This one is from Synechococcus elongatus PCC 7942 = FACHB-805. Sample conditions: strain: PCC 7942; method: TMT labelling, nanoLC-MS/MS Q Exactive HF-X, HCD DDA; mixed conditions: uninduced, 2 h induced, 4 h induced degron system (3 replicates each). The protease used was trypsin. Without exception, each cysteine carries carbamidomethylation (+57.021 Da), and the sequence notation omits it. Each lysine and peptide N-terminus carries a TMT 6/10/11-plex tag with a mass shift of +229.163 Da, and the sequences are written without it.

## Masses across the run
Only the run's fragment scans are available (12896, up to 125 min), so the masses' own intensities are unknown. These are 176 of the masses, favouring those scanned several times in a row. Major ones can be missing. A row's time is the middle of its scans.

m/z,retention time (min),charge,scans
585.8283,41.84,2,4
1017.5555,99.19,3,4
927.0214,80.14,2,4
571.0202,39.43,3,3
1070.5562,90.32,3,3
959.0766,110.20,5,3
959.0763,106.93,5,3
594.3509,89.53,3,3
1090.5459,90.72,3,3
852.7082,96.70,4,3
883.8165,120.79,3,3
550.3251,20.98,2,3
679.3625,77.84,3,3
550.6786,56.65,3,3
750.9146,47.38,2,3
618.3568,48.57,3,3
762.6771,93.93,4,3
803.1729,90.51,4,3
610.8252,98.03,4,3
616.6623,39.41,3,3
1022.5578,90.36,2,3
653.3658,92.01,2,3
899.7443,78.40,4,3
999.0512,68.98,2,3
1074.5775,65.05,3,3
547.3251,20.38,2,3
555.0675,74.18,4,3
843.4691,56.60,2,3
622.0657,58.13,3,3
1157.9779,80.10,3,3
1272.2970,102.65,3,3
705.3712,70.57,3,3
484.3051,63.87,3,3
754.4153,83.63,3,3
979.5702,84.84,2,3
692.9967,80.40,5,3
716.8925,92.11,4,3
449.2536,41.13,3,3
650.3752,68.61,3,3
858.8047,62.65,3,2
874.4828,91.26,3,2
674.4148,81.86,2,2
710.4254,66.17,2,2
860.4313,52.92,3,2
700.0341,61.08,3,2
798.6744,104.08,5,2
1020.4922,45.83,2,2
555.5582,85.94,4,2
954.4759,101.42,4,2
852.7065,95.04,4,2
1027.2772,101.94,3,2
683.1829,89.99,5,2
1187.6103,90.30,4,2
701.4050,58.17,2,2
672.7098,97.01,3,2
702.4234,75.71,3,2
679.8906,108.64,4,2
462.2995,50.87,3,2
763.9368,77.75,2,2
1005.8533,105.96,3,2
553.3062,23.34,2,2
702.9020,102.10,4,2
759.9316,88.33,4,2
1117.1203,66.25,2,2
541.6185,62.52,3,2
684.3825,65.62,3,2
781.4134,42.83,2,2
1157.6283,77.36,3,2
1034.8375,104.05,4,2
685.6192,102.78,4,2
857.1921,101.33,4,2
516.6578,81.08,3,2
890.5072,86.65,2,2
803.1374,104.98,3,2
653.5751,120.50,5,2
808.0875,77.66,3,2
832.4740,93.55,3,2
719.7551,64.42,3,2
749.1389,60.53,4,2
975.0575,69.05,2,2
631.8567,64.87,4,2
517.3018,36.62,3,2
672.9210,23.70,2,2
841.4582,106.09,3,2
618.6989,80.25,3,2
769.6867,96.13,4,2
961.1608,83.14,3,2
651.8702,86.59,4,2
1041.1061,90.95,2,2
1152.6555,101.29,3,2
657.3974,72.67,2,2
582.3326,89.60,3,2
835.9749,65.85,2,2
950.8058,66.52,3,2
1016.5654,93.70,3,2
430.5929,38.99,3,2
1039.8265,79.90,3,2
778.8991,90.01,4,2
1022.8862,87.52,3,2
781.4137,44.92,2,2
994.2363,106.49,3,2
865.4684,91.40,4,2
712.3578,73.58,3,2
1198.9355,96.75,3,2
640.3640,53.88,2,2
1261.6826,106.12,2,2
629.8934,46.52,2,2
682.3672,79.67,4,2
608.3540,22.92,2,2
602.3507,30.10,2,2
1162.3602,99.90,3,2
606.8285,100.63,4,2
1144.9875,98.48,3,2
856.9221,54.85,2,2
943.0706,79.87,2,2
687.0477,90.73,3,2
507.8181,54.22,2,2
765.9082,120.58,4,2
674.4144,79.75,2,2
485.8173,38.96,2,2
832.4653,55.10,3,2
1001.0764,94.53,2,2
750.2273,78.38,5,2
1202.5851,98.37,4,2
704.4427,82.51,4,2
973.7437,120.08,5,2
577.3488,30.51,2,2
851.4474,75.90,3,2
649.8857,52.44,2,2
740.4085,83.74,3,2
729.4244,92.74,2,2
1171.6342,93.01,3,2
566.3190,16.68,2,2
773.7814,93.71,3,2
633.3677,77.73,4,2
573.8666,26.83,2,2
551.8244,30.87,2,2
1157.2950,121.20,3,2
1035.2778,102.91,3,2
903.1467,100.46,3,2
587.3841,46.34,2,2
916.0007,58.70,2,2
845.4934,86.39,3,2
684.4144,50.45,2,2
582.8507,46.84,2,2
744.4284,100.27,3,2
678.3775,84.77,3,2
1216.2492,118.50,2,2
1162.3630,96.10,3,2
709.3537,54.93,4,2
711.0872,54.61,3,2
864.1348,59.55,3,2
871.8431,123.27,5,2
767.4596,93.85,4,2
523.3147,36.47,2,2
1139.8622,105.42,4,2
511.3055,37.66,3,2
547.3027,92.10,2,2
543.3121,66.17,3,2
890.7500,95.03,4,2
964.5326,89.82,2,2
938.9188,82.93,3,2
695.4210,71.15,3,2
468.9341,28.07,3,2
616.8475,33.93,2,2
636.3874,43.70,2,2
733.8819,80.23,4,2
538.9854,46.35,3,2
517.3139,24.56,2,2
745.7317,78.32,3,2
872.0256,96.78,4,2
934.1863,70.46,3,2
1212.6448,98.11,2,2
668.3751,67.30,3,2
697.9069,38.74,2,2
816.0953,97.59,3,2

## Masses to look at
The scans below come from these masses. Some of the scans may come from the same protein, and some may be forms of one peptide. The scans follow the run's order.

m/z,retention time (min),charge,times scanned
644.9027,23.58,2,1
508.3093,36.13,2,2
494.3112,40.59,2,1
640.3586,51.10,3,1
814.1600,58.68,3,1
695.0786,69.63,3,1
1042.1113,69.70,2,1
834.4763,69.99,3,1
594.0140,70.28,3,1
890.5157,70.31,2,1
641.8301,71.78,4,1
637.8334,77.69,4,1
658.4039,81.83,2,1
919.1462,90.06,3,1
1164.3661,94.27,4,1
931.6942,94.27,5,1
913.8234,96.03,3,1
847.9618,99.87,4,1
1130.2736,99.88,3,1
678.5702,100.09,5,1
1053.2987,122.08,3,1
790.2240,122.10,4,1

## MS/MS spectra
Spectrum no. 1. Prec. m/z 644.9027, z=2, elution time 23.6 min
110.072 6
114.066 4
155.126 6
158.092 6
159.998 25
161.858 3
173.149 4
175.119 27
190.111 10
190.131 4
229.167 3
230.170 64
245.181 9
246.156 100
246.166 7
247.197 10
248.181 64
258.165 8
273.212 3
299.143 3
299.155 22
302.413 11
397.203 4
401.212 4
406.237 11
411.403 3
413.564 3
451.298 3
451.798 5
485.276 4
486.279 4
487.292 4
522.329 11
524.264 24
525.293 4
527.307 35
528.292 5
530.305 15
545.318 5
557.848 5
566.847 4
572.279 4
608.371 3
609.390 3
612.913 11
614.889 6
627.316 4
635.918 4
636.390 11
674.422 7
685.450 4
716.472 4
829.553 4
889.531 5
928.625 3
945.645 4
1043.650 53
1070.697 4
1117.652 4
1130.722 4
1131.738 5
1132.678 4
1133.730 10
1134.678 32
Putative peptide: EKLVDAR (very high, 98%)
What each peak is: y1-NH3 (158.092); y1 (175.119); cleaved tag (230.170); y2 (246.156); b5++ (522.329); b6++ (557.848); precursor-NH3++ (636.390); internal KLVD (685.450); b2 (716.472); b3 (829.553); b4 (928.625); b5 (1043.650)

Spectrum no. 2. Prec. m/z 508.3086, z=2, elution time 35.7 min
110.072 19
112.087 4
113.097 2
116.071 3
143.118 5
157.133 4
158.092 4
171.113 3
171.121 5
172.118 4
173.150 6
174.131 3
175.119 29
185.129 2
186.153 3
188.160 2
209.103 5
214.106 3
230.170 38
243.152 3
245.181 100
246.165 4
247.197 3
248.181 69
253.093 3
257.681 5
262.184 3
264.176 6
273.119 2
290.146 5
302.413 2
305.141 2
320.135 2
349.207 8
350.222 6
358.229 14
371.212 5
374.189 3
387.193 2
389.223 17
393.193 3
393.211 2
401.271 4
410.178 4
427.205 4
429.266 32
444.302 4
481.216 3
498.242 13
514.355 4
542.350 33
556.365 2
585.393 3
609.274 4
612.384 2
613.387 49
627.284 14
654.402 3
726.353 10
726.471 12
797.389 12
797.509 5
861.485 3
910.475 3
Putative peptide: IQAALDR (low, 60%) / other (low, 40%)
What each peak is: R-NH3 immonium (112.087); y1-NH3 (158.092); y1 (175.119); cleaved tag (230.170); y2-NH3 (273.119); y2 (290.146); a3 (514.355); b3 (542.350); a4 (585.393); b4 (613.387); b5 (726.471)
Probable co-eluting peptide: QAIAIAVEAHDR (3+), giving y3 (427.205); b2 (429.266); y4 (498.242); y5 (627.284); y6 (726.353); y7 (797.389); b6 (797.509); y8 (910.475)

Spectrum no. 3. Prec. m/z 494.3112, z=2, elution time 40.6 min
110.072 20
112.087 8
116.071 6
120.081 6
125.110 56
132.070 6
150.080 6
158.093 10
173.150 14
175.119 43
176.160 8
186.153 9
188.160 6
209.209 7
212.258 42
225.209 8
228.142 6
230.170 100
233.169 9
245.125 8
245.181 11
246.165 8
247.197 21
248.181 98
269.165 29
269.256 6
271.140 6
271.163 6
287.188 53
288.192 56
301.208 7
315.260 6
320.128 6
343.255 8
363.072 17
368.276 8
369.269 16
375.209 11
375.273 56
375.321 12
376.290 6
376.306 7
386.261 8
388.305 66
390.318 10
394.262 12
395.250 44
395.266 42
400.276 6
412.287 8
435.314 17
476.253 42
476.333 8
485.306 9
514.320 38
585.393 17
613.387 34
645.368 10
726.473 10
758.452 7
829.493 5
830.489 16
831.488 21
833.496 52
Putative peptide: LGNVLSR (moderate, 75%) / LGNVISR (very low, 15%)
Mass alone cannot separate the I and L versions.
What each peak is for the leading candidate: R-NH3 immonium (112.087); y1-NH3 (158.093); y1 (175.119); cleaved tag (230.170); y2-NH3 (245.125); a1 (315.260); b1 (343.255); b2 (400.276); precursor-H2O++ (485.306); b3 (514.320); a4 (585.393); b4 (613.387); y6 (645.368); b5 (726.473)

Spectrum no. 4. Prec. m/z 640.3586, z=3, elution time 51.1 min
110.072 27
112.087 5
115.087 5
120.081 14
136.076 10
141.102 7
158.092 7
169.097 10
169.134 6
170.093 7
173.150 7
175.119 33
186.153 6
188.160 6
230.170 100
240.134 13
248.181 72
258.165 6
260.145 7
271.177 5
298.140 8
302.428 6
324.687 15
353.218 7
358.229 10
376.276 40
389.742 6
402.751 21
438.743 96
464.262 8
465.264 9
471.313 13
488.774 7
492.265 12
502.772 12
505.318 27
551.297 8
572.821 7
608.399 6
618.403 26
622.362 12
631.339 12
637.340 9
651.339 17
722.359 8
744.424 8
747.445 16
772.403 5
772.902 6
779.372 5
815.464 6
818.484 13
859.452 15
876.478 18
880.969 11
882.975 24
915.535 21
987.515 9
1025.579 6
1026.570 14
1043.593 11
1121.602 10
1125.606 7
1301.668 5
Putative peptide: FDRIDQPAELEK (very high, 99%)
What each peak is: R-NH3 immonium (112.087); F immonium (120.081); internal PA-CO (141.102); internal PA (169.097); cleaved tag (230.170); internal PAE (298.140); b3++ (324.687); y1 (376.276); b5++ (438.743); b2 (492.265); b6++ (502.772); y2 (505.318); b7++ (551.297); y3 (618.403); b3-NH3 (631.339); b9++ (651.339); b4-NH3 (744.424); y4 (747.445); b11++ (772.403); b11++ isotope (772.902); y5 (818.484); b5-NH3 (859.452); b5 (876.478); y6 (915.535); b6-NH3 (987.515); y7-H2O (1025.579); y7-NH3 (1026.570); y7 (1043.593); b9 (1301.668)

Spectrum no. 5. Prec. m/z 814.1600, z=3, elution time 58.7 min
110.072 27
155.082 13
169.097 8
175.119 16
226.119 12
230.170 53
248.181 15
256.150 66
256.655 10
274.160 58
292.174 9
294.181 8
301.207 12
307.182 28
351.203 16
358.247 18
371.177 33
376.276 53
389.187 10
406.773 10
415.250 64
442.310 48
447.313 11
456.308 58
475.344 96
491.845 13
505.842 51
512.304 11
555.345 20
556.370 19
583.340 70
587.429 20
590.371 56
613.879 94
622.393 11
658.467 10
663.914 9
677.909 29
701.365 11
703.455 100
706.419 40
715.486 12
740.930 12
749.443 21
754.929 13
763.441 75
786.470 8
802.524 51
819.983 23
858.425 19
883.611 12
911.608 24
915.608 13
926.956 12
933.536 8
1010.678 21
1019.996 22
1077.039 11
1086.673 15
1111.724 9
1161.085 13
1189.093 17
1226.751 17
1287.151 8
Putative peptide: KAGPVVTDQGNLVLDVK (very high, 99%)
What each peak is: internal GP (155.082); internal AGP (226.119); cleaved tag (230.170); b3++ (358.247); y1 (376.276); b4++ (406.773); b5++ (456.308); y2 (475.344); b6++ (505.842); b7++ (556.370); b1 (587.429); y3 (590.371); b8++ (613.879); b2 (658.467); b9++ (677.909); y4 (703.455); b10++ (706.419); b3 (715.486); b11-NH3++ (754.929); b11++ (763.441); y5 (802.524); b12++ (819.983); a5 (883.611); b5 (911.608); y6 (915.608); b6 (1010.678); y8 (1086.673); b7 (1111.724); b8 (1226.751)

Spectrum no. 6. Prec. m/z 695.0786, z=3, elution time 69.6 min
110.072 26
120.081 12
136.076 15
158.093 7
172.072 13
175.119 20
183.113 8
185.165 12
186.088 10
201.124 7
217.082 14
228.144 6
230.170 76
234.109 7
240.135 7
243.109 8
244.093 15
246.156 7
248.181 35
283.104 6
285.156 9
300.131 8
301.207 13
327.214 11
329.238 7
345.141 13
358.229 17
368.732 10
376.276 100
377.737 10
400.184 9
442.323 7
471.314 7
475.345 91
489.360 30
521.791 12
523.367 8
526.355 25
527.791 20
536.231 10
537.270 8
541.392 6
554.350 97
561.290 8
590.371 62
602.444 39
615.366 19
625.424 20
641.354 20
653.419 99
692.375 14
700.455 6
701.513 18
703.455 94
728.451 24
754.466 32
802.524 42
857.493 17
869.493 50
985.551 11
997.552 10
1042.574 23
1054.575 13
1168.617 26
Compared with scan 5, the neutral mass is about 357.24 Da lighter. Shared peaks include scan 5's y1, y2, y3, y4 and y5. Shifted by that mass: that scan's b5 to 554.350 (b4 here), b6 to 653.419 (b5 here), b7 to 754.466 (b6 here), b8 to 869.493 (b7 here).
Putative peptide: AGPVVTDQGNLVLDVK (very high, 99%)
What each peak is: internal QG-CO (158.093); internal GN (172.072); internal VT-H2O (183.113); internal QG (186.088); internal VT (201.124); internal TD (217.082); cleaved tag (230.170); internal DQ (244.093); internal GNL (285.156); internal QGN (300.131); b1 (301.207); internal TDQ (345.141); b2 (358.229); y1 (376.276); y2 (475.345); a4 (526.355); b4 (554.350); y3 (590.371); a5 (625.424); b5 (653.419); y4 (703.455); b6 (754.466); y5 (802.524); b7 (869.493); b8 (997.552); b9 (1054.575); b10 (1168.617)

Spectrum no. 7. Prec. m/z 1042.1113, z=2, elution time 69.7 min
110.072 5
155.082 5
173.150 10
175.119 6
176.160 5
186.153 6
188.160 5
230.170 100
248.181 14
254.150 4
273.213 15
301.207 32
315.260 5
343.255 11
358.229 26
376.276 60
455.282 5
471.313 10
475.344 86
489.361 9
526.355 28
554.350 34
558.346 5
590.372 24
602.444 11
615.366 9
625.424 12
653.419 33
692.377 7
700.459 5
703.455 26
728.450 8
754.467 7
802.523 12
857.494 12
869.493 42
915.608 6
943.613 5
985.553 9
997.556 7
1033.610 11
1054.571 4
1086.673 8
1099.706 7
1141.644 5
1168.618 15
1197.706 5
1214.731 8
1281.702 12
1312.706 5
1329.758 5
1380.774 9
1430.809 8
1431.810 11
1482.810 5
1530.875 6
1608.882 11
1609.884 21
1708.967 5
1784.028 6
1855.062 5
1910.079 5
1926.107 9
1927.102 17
The same neutral mass as scan 6, in a different charge state and at about the same time. Shared peaks include scan 6's b8, b9, b10, y1, y2, y3, y4 and y5.
Putative peptide: AGPVVTDQGNLVLDVK (very high, 99%)
What each peak is: internal GP (155.082); cleaved tag (230.170); internal GPV (254.150); a1 (273.213); b1 (301.207); b2 (358.229); y1 (376.276); b3 (455.282); y2 (475.344); a4 (526.355); b4 (554.350); y3 (590.372); a5 (625.424); b5 (653.419); y4 (703.455); b6 (754.467); y5 (802.523); b7 (869.493); y6 (915.608); b8 (997.556); b9 (1054.571); y8 (1086.673); b10 (1168.618); y9-NH3 (1197.706); y9 (1214.731); b11 (1281.702); y10 (1329.758); b12 (1380.774); y11 (1430.809); y11 isotope (1431.810); b14 (1608.882); b14 isotope (1609.884); y14-NH3 (1708.967)

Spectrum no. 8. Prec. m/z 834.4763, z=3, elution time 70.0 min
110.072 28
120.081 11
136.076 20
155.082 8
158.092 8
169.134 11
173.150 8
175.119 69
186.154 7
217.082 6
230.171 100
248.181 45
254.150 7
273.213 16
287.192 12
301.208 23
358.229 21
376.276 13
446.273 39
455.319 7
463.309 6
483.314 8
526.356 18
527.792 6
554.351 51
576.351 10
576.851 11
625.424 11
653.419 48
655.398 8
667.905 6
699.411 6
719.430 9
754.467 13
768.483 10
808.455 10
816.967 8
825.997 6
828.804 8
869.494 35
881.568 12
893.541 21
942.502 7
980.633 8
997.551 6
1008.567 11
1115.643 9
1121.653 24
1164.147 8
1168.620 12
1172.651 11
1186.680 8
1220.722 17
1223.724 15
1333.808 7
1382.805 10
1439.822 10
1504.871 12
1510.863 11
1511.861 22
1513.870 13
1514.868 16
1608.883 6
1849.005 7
Compared with scan 6, this peptide measures about 418.19 Da heavier. Recurring here: scan 6's b1, b2, b4, b5, b6, b7, b8 and b10. Moved by the same mass: scan 6's y2 to 893.541 (y5 here), y3 to 1008.567 (y6 here), y4 to 1121.653 (y7 here), y5 to 1220.722 (y8 here).
Putative peptide: AGPVVTDQGNLVLDVKFDR (very high, 99%)
What each peak is: F immonium (120.081); internal GP (155.082); y1-NH3 (158.092); y1 (175.119); internal TD (217.082); cleaved tag (230.171); internal GPV (254.150); a1 (273.213); b1 (301.208); b2 (358.229); a4 (526.356); b4 (554.351); a5 (625.424); b5 (653.419); internal DVKF (719.430); b6 (754.467); y12-NH3++ (808.455); y12++ (816.967); precursor-NH3+++ (828.804); b7 (869.494); y5 (893.541); b8 (997.551); y6 (1008.567); y7 (1121.653); b18++ (1164.147); b10 (1168.620); y8 (1220.722); y9 (1333.808); y11 (1504.871); b14 (1608.883); y14 (1849.005)

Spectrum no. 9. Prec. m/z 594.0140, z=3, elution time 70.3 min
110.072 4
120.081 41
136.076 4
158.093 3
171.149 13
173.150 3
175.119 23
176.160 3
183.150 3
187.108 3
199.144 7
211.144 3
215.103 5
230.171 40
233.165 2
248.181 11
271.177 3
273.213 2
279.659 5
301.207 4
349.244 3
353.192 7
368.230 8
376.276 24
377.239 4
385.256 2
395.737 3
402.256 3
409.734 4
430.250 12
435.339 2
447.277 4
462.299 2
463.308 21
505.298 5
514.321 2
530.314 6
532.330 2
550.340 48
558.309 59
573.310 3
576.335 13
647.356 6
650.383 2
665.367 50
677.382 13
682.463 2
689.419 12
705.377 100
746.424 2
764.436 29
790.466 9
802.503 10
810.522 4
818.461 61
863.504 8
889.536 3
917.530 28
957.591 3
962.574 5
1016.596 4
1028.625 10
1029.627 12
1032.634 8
Putative peptide: AEQFIVVVDSSK (very high, 99%)
What each peak is: F immonium (120.081); internal VV-CO (171.149); internal VD-CO (187.108); internal VV (199.144); internal VD (215.103); cleaved tag (230.171); a1 (273.213); b1 (301.207); y1 (376.276); a2 (402.256); b2 (430.250); y2 (463.308); a3 (530.314); y3-H2O (532.330); y3 (550.340); b3 (558.309); y4-H2O (647.356); y4 (665.367); a4 (677.382); b4 (705.377); y5-H2O (746.424); y5 (764.436); a5 (790.466); b5 (818.461); y6 (863.504); a6 (889.536); b6 (917.530); y7 (962.574); b7 (1016.596)
Probable co-eluting peptide: FQAILPLR (2+), giving y1 (175.119); y3 (385.256); b2 (505.298); b3 (576.335); y6 (682.463); b4 (689.419); b5 (802.503); y7 (810.522)

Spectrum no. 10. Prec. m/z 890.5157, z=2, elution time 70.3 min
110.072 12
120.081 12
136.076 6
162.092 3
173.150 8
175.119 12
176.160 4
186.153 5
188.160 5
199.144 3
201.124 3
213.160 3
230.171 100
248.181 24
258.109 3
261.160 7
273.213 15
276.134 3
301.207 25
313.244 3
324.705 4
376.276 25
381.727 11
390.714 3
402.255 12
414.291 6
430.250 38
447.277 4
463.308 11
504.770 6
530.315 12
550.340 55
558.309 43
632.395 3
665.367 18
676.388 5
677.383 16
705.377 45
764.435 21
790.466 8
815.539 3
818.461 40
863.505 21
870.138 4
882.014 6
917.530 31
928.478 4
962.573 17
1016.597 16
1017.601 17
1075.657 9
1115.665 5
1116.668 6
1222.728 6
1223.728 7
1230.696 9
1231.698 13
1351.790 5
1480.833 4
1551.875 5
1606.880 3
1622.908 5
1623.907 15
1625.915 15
The same neutral mass as scan 9, at another charge and at about the same time. The peaks in common include scan 9's b7, y1, y2, y3, y4, y5, y6 and y7.
Putative peptide: AEQFIVVVDSSK (very high, 99%)
What each peak is: F immonium (120.081); internal VV (199.144); internal IV (213.160); cleaved tag (230.171); internal EQ (258.109); internal FI (261.160); a1 (273.213); internal QF (276.134); b1 (301.207); y1 (376.276); a2 (402.255); b2 (430.250); y2 (463.308); a3 (530.315); y3 (550.340); b3 (558.309); y4 (665.367); a4 (677.383); b4 (705.377); y5 (764.435); a5 (790.466); b5 (818.461); y6 (863.505); b6 (917.530); y7 (962.573); b7 (1016.597); b7 isotope (1017.601); y8 (1075.657); b8 (1115.665); b8 isotope (1116.668); y9 (1222.728); y9 isotope (1223.728); b9 (1230.696); b9 isotope (1231.698)

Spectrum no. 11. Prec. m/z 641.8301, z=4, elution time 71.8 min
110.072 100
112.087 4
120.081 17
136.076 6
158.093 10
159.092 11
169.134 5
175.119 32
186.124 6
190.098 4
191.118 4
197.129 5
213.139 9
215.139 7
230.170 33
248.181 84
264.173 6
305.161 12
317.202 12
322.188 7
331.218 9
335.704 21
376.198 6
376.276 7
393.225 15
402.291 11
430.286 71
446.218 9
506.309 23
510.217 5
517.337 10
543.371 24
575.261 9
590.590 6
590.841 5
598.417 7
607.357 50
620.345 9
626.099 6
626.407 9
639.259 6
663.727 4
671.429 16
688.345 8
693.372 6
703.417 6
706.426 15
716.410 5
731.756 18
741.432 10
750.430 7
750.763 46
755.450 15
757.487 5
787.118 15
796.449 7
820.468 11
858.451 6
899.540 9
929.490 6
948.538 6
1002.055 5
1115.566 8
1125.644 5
Putative peptide: TVLQIDPDHHWAAVLEM(ox)GMR (low, 50%) / TVLQIDPDHHWAAVLEMGM(ox)R (low, 40%)
These differ only in where the modification sits.
What each peak is for the leading candidate: H immonium (110.072); R-NH3 immonium (112.087); y1-NH3 (158.093); W immonium (159.092); y1 (175.119); cleaved tag (230.170); b1 (331.218); a2 (402.291); b2 (430.286); y4-CH4SO (446.218); y4 (510.217); b3 (543.371); y5-CH4SO (575.261); y5 (639.259); b4 (671.429); y6-CH4SO (688.345); b10++ (693.372); y8-CH4SO (858.451); b6 (899.540); y9-CH4SO (929.490); y10-CH4SO (1115.566)

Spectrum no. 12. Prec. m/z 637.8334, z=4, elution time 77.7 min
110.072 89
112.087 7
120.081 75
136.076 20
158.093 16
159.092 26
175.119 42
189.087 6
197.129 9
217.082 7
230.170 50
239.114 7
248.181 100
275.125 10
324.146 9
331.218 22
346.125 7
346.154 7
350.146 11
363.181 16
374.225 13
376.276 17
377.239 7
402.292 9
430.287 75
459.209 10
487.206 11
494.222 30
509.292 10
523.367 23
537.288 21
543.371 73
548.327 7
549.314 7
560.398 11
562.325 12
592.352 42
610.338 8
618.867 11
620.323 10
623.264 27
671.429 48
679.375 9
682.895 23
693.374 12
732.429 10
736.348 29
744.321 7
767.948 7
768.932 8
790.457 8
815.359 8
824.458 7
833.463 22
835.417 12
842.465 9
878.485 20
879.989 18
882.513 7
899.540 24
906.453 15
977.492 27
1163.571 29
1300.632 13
Putative peptide: TVLQIDPDHHWAAVLEMGMR (very high, 99%)
What each peak is: H immonium (110.072); R-NH3 immonium (112.087); y1-NH3 (158.093); W immonium (159.092); y1 (175.119); cleaved tag (230.170); internal HH (275.125); internal HW (324.146); b1 (331.218); y3-NH3 (346.154); internal PDH (350.146); y3 (363.181); a2 (402.292); b2 (430.287); internal PDHH (487.206); y4 (494.222); b3 (543.371); y5 (623.264); b4 (671.429); b10++ (693.374); y6 (736.348); internal PDHHWA (744.321); y7 (835.417); b6-NH3 (882.513); b6 (899.540); y8 (906.453); y9 (977.492); y10 (1163.571); y11 (1300.632)

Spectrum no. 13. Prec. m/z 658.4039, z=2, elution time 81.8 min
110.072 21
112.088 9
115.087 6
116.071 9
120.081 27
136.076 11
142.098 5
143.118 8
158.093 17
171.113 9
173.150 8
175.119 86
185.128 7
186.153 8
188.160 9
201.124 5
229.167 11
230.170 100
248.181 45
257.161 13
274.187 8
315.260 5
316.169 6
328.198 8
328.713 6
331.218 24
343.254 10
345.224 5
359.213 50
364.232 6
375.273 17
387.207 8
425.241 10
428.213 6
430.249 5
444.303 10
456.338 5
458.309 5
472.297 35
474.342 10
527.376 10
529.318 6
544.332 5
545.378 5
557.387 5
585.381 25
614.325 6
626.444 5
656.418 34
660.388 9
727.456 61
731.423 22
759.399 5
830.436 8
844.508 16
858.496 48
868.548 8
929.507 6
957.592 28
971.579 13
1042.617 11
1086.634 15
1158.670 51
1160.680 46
Putative peptide: ELIAAMLAVR (very high, 99%)
What each peak is: R-NH3 immonium (112.088); internal AV-CO (143.118); y1-NH3 (158.093); internal AV (171.113); y1 (175.119); internal IA (185.128); cleaved tag (230.170); y2-NH3 (257.161); y2 (274.187); internal AML (316.169); y3-NH3 (328.198); a1 (331.218); y3 (345.224); b1 (359.213); internal IAAM (387.207); a2 (444.303); y4 (458.309); b2 (472.297); a3 (557.387); b3 (585.381); b4 (656.418); y6 (660.388); b5 (727.456); y7 (731.423); y8 (844.508); b6 (858.496); y9 (957.592); b7 (971.579); b8 (1042.617)

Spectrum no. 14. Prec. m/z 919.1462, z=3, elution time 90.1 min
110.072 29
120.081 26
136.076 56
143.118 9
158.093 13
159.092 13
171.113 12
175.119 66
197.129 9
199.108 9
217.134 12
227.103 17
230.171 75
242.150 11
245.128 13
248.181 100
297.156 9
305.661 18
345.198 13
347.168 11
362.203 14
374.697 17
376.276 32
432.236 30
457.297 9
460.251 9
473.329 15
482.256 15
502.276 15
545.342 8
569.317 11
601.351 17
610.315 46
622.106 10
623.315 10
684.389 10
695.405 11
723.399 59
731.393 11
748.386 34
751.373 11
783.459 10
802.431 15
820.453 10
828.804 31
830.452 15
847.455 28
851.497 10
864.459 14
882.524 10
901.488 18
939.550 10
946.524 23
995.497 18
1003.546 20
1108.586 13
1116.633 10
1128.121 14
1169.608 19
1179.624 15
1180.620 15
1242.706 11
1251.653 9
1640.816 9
Putative peptide: VQSGM(ox)VVGLGSGSTAALMIQYLGDR (very high, 99%)
What each peak is: Y immonium (136.076); y1-NH3 (158.093); y1 (175.119); cleaved tag (230.171); y3 (347.168); b2 (457.297); y4 (460.251); b4 (601.351); y5 (623.315); b5-CH4SO (684.389); b5 (748.386); y6 (751.373); b6-CH4SO (783.459); b6 (847.455); y7 (864.459); b7-CH4SO (882.524); b8-CH4SO (939.550); b7 (946.524); y8 (995.497); b8 (1003.546); y9 (1108.586); b9 (1116.633); y10 (1179.624); y10 isotope (1180.620)

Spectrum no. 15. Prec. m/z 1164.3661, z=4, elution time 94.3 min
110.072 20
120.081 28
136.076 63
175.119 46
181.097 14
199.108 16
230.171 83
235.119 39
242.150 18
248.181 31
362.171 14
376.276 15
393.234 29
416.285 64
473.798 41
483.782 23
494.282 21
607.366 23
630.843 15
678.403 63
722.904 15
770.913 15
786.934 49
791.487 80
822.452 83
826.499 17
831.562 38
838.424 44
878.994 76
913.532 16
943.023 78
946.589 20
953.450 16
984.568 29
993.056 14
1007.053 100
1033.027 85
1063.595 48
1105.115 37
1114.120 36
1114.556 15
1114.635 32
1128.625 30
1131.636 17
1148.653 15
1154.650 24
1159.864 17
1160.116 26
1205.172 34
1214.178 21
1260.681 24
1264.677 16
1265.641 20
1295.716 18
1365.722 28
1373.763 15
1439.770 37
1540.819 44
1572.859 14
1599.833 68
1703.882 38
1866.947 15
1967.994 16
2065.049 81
Putative peptide: YTLAIPGRDVEQAIQQLTVTYPTYYTGSFSDDKVSLR (very high, 99%)
What each peak is: F immonium (120.081); Y immonium (136.076); y1 (175.119); internal PT-H2O (181.097); internal PT (199.108); cleaved tag (230.171); internal IQ (242.150); internal TYP (362.171); b1 (393.234); y5++ (416.285); y6++ (473.798); b2 (494.282); b3 (607.366); b4 (678.403); b11++ (722.904); y12++ (770.913); b12++ (786.934); b5 (791.487); b13++ (822.452); y5 (831.562); b14++ (878.994); b15++ (943.023); y6 (946.589); b16++ (1007.053); y16++ (1033.027); b17++ (1063.595); b18-H2O++ (1105.115); b18++ (1114.120); y17++ (1114.556); y8 (1148.653); b19-H2O++ (1154.650); precursor-H2O++++ (1159.864); precursor-NH3++++ (1160.116); b20-H2O++ (1205.172); b20++ (1214.178); y9 (1295.716); y10-NH3 (1365.722); y11 (1439.770); y12 (1540.819); b12 (1572.859); b26-NH3++ (1599.833); y13 (1703.882); y14 (1866.947); y15 (1967.994); y16 (2065.049)

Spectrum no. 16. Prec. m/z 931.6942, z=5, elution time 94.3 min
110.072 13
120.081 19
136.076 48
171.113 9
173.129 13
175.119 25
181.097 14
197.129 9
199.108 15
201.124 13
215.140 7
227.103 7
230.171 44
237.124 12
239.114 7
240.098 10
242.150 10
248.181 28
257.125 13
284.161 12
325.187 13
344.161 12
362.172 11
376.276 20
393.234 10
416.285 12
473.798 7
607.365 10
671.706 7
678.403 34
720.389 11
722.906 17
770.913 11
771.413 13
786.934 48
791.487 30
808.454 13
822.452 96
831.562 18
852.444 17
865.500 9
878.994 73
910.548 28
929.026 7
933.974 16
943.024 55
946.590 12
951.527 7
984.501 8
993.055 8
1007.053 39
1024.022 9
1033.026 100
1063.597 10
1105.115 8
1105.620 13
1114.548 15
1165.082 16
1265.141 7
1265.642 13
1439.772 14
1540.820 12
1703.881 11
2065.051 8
The same neutral mass as scan 15, in a different charge state and at about the same time. The peaks in common include scan 15's y6++, y11, y12, y12++, y13, y16, y16++ and y17++.
Putative peptide: YTLAIPGRDVEQAIQQLTVTYPTYYTGSFSDDKVSLR (very high, 99%)
What each peak is: F immonium (120.081); Y immonium (136.076); internal PT-CO (171.113); internal TV-CO (173.129); y1 (175.119); internal PT-H2O (181.097); internal TL-H2O (197.129); internal PT (199.108); internal TV (201.124); internal TL (215.140); cleaved tag (230.171); internal IQ (242.150); internal QQ (257.125); internal TYP-H2O (344.161); internal TYP (362.172); b1 (393.234); y5++ (416.285); y6++ (473.798); b3 (607.365); b4 (678.403); y11++ (720.389); b11++ (722.906); y12++ (770.913); y12++ isotope (771.413); b12++ (786.934); b5 (791.487); b13++ (822.452); y5 (831.562); y13++ (852.444); b14++ (878.994); y14++ (933.974); b15++ (943.024); y6 (946.590); y15++ (984.501); b16++ (1007.053); y16-H2O++ (1024.022); y16++ (1033.026); b17++ (1063.597); b18-H2O++ (1105.115); b18-H2O++ isotope (1105.620); y17++ (1114.548); y18++ (1165.082); y20++ (1265.141); y20++ isotope (1265.642); y11 (1439.772); y12 (1540.820); y13 (1703.881); y16 (2065.051)

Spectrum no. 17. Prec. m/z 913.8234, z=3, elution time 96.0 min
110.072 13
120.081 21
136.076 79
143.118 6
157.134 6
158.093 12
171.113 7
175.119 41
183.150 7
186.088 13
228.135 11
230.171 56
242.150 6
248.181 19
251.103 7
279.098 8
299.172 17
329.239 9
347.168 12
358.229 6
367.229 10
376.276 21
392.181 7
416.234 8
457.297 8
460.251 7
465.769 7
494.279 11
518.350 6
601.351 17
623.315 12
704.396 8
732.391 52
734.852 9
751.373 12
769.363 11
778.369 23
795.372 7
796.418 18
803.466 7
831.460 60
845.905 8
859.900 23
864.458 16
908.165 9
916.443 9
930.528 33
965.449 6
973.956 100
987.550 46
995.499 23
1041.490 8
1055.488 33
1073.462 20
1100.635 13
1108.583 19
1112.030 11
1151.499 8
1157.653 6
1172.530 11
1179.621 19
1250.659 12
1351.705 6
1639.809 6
Against scan 14, this peptide measures about 15.97 Da lighter. Shared peaks include scan 14's y3, y4, y5, y6, y7, y8, y9 and y10.
Putative peptide: VQSGMVVGLGSGSTAALMIQYLGDR (very high, 99%)
What each peak is: Y immonium (136.076); internal GL-CO (143.118); y1-NH3 (158.093); internal GL (171.113); y1 (175.119); internal GLG (228.135); cleaved tag (230.171); internal IQ (242.150); b1 (329.239); y3 (347.168); b2 (457.297); y4 (460.251); b4 (601.351); y5 (623.315); a5 (704.396); b5 (732.391); y6 (751.373); a6 (803.466); b6 (831.460); y7 (864.458); b7 (930.528); b8 (987.550); y8 (995.499); b9 (1100.635); y9 (1108.583); b10 (1157.653); y10 (1179.621); y11 (1250.659); y12 (1351.705); y16 (1639.809)

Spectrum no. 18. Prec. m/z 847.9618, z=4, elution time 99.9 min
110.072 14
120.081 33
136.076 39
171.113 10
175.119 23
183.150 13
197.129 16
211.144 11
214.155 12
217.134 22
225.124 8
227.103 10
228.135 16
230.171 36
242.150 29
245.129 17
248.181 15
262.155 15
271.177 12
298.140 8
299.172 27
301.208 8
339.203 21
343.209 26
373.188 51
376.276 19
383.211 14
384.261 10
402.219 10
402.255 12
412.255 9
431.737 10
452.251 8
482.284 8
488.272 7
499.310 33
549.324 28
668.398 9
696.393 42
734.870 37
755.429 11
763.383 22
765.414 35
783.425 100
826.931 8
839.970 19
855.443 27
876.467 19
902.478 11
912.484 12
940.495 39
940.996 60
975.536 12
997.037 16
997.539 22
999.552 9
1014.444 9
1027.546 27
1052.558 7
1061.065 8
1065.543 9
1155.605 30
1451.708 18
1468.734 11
Putative peptide: ATFFSPFQIQLGLGAIPLQVGEACDRPAR (very high, 99%)
What each peak is: F immonium (120.081); internal LG (171.113); y1 (175.119); internal IP-CO (183.150); internal IP (211.144); internal QI-CO (214.155); internal PF-CO (217.134); internal QV (228.135); cleaved tag (230.171); internal QI (242.150); internal PF (245.129); internal QLG (299.172); b1 (301.208); internal PLQ (339.203); y3 (343.209); internal PFQ (373.188); b2 (402.255); internal IQLG (412.255); y4-NH3 (482.284); y4 (499.310); b3 (549.324); a4 (668.398); b4 (696.393); y13++ (734.870); a5 (755.429); b5-H2O (765.414); b5 (783.425); y15++ (826.931); y16++ (855.443); y18++ (940.495); y18++ isotope (940.996); y19++ (997.037); y19++ isotope (997.539); a7 (999.552); y9-NH3 (1014.444); b7 (1027.546); y20-NH3++ (1052.558); y20++ (1061.065); b8 (1155.605); y13-NH3 (1451.708); y13 (1468.734)

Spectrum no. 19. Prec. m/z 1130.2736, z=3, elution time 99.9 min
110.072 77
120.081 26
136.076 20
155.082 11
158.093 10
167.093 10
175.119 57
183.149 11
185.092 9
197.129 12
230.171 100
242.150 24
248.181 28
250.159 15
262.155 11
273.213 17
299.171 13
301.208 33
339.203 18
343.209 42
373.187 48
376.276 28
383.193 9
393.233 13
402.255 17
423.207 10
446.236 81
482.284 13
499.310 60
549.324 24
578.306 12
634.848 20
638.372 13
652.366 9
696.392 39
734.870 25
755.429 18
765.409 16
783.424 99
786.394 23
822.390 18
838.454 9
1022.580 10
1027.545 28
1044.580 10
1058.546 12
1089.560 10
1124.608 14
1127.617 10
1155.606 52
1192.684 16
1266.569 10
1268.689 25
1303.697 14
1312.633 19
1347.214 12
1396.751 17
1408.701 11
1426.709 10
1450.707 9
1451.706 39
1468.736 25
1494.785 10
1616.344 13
The same neutral mass as scan 18, at another charge and at about the same time. The peaks in common include scan 18's b5, b7, b8, y1, y3, y4, y13 and y13++.
Putative peptide: ATFFSPFQIQLGLGAIPLQVGEACDRPAR (very high, 99%)
What each peak is: F immonium (120.081); y1-NH3 (158.093); y1 (175.119); internal SP (185.092); cleaved tag (230.171); internal QI (242.150); y4++ (250.159); a1 (273.213); internal QLG (299.171); b1 (301.208); internal PLQ (339.203); y3 (343.209); internal PFQ (373.187); b2 (402.255); y7++ (423.207); y4-NH3 (482.284); y4 (499.310); b3 (549.324); b4 (696.392); y13++ (734.870); a5 (755.429); b5-H2O (765.409); b5 (783.424); b7 (1027.545); precursor-NH3+++ (1124.608); a8 (1127.617); b8 (1155.606); b9 (1268.689); y24++ (1303.697); y25++ (1347.214); b10 (1396.751); y13-NH3 (1451.706); y13 (1468.736)

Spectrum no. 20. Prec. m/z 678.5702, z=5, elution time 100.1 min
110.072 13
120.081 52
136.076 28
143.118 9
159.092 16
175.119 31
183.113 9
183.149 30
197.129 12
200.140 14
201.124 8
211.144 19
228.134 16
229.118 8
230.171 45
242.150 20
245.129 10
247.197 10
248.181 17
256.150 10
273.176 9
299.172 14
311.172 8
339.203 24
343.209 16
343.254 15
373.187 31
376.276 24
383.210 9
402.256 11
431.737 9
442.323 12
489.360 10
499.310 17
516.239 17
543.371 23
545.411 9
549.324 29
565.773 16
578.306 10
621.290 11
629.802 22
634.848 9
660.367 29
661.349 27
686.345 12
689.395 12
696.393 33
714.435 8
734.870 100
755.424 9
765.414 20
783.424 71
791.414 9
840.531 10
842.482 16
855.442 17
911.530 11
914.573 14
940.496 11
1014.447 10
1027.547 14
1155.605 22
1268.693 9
The same neutral mass as scan 18, at another charge and at about the same time. Shared peaks include that scan's b7, b8, y1, y3, y4, y13++, y16++ and y18++.
Putative peptide: ATFFSPFQIQLGLGAIPLQVGEACDRPAR (very high, 99%)
What each peak is: F immonium (120.081); y1 (175.119); internal IP-CO (183.149); internal QV-CO (200.140); internal IP (211.144); internal QV (228.134); cleaved tag (230.171); internal QI (242.150); internal PF (245.129); internal QLG (299.172); internal PLQ (339.203); y3 (343.209); internal PFQ (373.187); b2 (402.256); y4 (499.310); y9++ (516.239); b3 (549.324); y10++ (565.773); y11-NH3++ (621.290); y11++ (629.802); y12++ (686.345); b4 (696.393); y13++ (734.870); b5-H2O (765.414); b5 (783.424); y14++ (791.414); y16++ (855.442); y18++ (940.496); y9-NH3 (1014.447); b7 (1027.547); b8 (1155.605); b9 (1268.693)

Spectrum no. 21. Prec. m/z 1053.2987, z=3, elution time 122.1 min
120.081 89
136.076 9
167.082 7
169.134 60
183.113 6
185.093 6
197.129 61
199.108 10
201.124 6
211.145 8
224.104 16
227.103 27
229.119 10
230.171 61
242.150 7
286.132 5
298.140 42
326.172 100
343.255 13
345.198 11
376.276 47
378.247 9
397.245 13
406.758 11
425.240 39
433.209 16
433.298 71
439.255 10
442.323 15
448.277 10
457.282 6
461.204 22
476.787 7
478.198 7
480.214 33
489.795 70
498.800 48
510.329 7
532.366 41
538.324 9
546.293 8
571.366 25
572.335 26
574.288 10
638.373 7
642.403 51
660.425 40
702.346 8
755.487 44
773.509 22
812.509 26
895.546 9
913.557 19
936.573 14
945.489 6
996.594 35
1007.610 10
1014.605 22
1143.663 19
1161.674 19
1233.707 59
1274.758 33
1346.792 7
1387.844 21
Putative peptide: LVEALGTTFLLPVEVLPEAYIQVGK (high, 90%)
What each peak is: F immonium (120.081); Y immonium (136.076); internal PV-CO (169.134); internal PV (197.129); internal PE-CO (199.108); internal VE-CO (201.124); internal LP (211.145); internal PE (227.103); internal VE (229.119); cleaved tag (230.171); internal IQ (242.150); internal PEA (298.140); internal PVE (326.172); b1 (343.255); y1 (376.276); internal PVEV (425.240); y2 (433.298); internal LPVE (439.255); b2 (442.323); internal PEAY (461.204); y3 (532.366); internal PVEVL (538.324); b3 (571.366); internal PEAYI (574.288); b4 (642.403); y4 (660.425); internal PEAYIQ (702.346); b5 (755.487); y5 (773.509); b6 (812.509); b7-H2O (895.546); b7 (913.557); y6 (936.573); b8-H2O (996.594); y7 (1007.610); b8 (1014.605); b9-H2O (1143.663); b9 (1161.674); y9 (1233.707); b10 (1274.758); y10 (1346.792); b11 (1387.844)

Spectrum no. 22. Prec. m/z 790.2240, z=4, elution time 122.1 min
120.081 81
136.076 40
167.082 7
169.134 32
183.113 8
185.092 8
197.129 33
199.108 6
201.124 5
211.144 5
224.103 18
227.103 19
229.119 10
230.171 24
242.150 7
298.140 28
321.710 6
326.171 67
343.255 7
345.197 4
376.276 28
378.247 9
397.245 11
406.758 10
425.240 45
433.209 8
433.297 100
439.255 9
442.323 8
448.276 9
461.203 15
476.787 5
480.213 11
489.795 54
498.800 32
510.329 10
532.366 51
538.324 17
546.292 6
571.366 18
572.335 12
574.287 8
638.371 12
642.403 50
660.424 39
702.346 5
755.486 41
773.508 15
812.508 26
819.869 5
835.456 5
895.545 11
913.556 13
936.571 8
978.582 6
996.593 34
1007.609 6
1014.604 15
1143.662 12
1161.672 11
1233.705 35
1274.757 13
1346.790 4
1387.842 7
Same neutral mass as scan 21, at another charge and at about the same time. The peaks in common include scan 21's y2, y3, y4, y5, y6, y7, y9 and y10.
Putative peptide: LVEALGTTFLLPVEVLPEAYIQVGK (very high, 99%)
What each peak is: F immonium (120.081); Y immonium (136.076); internal PV-CO (169.134); internal PV (197.129); internal PE-CO (199.108); internal VE-CO (201.124); internal LP (211.144); internal PE (227.103); internal VE (229.119); cleaved tag (230.171); internal IQ (242.150); internal PEA (298.140); internal PVE (326.171); b1 (343.255); y1 (376.276); internal PVEV (425.240); y2 (433.297); internal LPVE (439.255); b2 (442.323); internal PEAY (461.203); y3 (532.366); internal PVEVL (538.324); b3 (571.366); internal PEAYI (574.287); b4 (642.403); y4 (660.424); internal PEAYIQ (702.346); b5 (755.486); y5 (773.508); b6 (812.508); b7-H2O (895.545); b7 (913.556); y6 (936.571); b8-H2O (996.593); y7 (1007.609); b8 (1014.604); b9-H2O (1143.662); b9 (1161.672); y9 (1233.705); b10 (1274.757); y10 (1346.790); b11 (1387.842)

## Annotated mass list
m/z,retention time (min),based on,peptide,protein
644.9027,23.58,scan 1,EKLVDAR,rpiA
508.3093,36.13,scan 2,IQAALDR (uncertain),-
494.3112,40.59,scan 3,LGNVLSR (I or L uncertain),DUF2808 domain-containing protein (Q31MS6)
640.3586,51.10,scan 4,FDRIDQPAELEK,rpiA
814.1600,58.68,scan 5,KAGPVVTDQGNLVLDVK,rpiA
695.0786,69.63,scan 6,AGPVVTDQGNLVLDVK,rpiA
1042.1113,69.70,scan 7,AGPVVTDQGNLVLDVK,rpiA
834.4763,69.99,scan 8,AGPVVTDQGNLVLDVKFDR,rpiA
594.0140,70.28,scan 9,AEQFIVVVDSSK,rpiA
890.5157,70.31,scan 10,AEQFIVVVDSSK,rpiA
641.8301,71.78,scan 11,TVLQIDPDHHWAAVLEM(ox)GMR (site uncertain),murF
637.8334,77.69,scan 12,TVLQIDPDHHWAAVLEMGMR,murF
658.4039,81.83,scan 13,ELIAAMLAVR,murF
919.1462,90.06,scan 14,VQSGM(ox)VVGLGSGSTAALMIQYLGDR,rpiA
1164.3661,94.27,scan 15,YTLAIPGRDVEQAIQQLTVTYPTYYTGSFSDDKVSLR,DUF2808 domain-containing protein (Q31MS6)
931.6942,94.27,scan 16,YTLAIPGRDVEQAIQQLTVTYPTYYTGSFSDDKVSLR,DUF2808 domain-containing protein (Q31MS6)
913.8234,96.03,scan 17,VQSGMVVGLGSGSTAALMIQYLGDR,rpiA
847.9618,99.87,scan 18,ATFFSPFQIQLGLGAIPLQVGEACDRPAR,murF
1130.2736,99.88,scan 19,ATFFSPFQIQLGLGAIPLQVGEACDRPAR,murF
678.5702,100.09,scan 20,ATFFSPFQIQLGLGAIPLQVGEACDRPAR,murF
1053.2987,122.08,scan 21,LVEALGTTFLLPVEVLPEAYIQVGK,rpiA
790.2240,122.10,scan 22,LVEALGTTFLLPVEVLPEAYIQVGK,rpiA

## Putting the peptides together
- Scans 1, 4, 5, 6, 7, 8, 9, 10, 14, 17, 21 and 22: 8 peptides of Ribose-5-phosphate isomerase A (rpiA, Q5N3J1). These scans cover residues 19-43, 108-151 and 168-196 of its 232 residues.
- Scans 3, 15 and 16: 2 peptides of DUF2808 domain-containing protein (Synpcc7942_1613, Q31MS6). These scans cover residues 64-100 and 104-110 of its 191 residues.
- Scans 11, 12, 13, 18, 19 and 20: 3 peptides of UDP-N-acetylmuramoyl-tripeptide--D-alanyl-D-alanine ligase (murF, Q31M48). These scans cover residues 2-30, 126-135 and 154-173 of its 455 residues.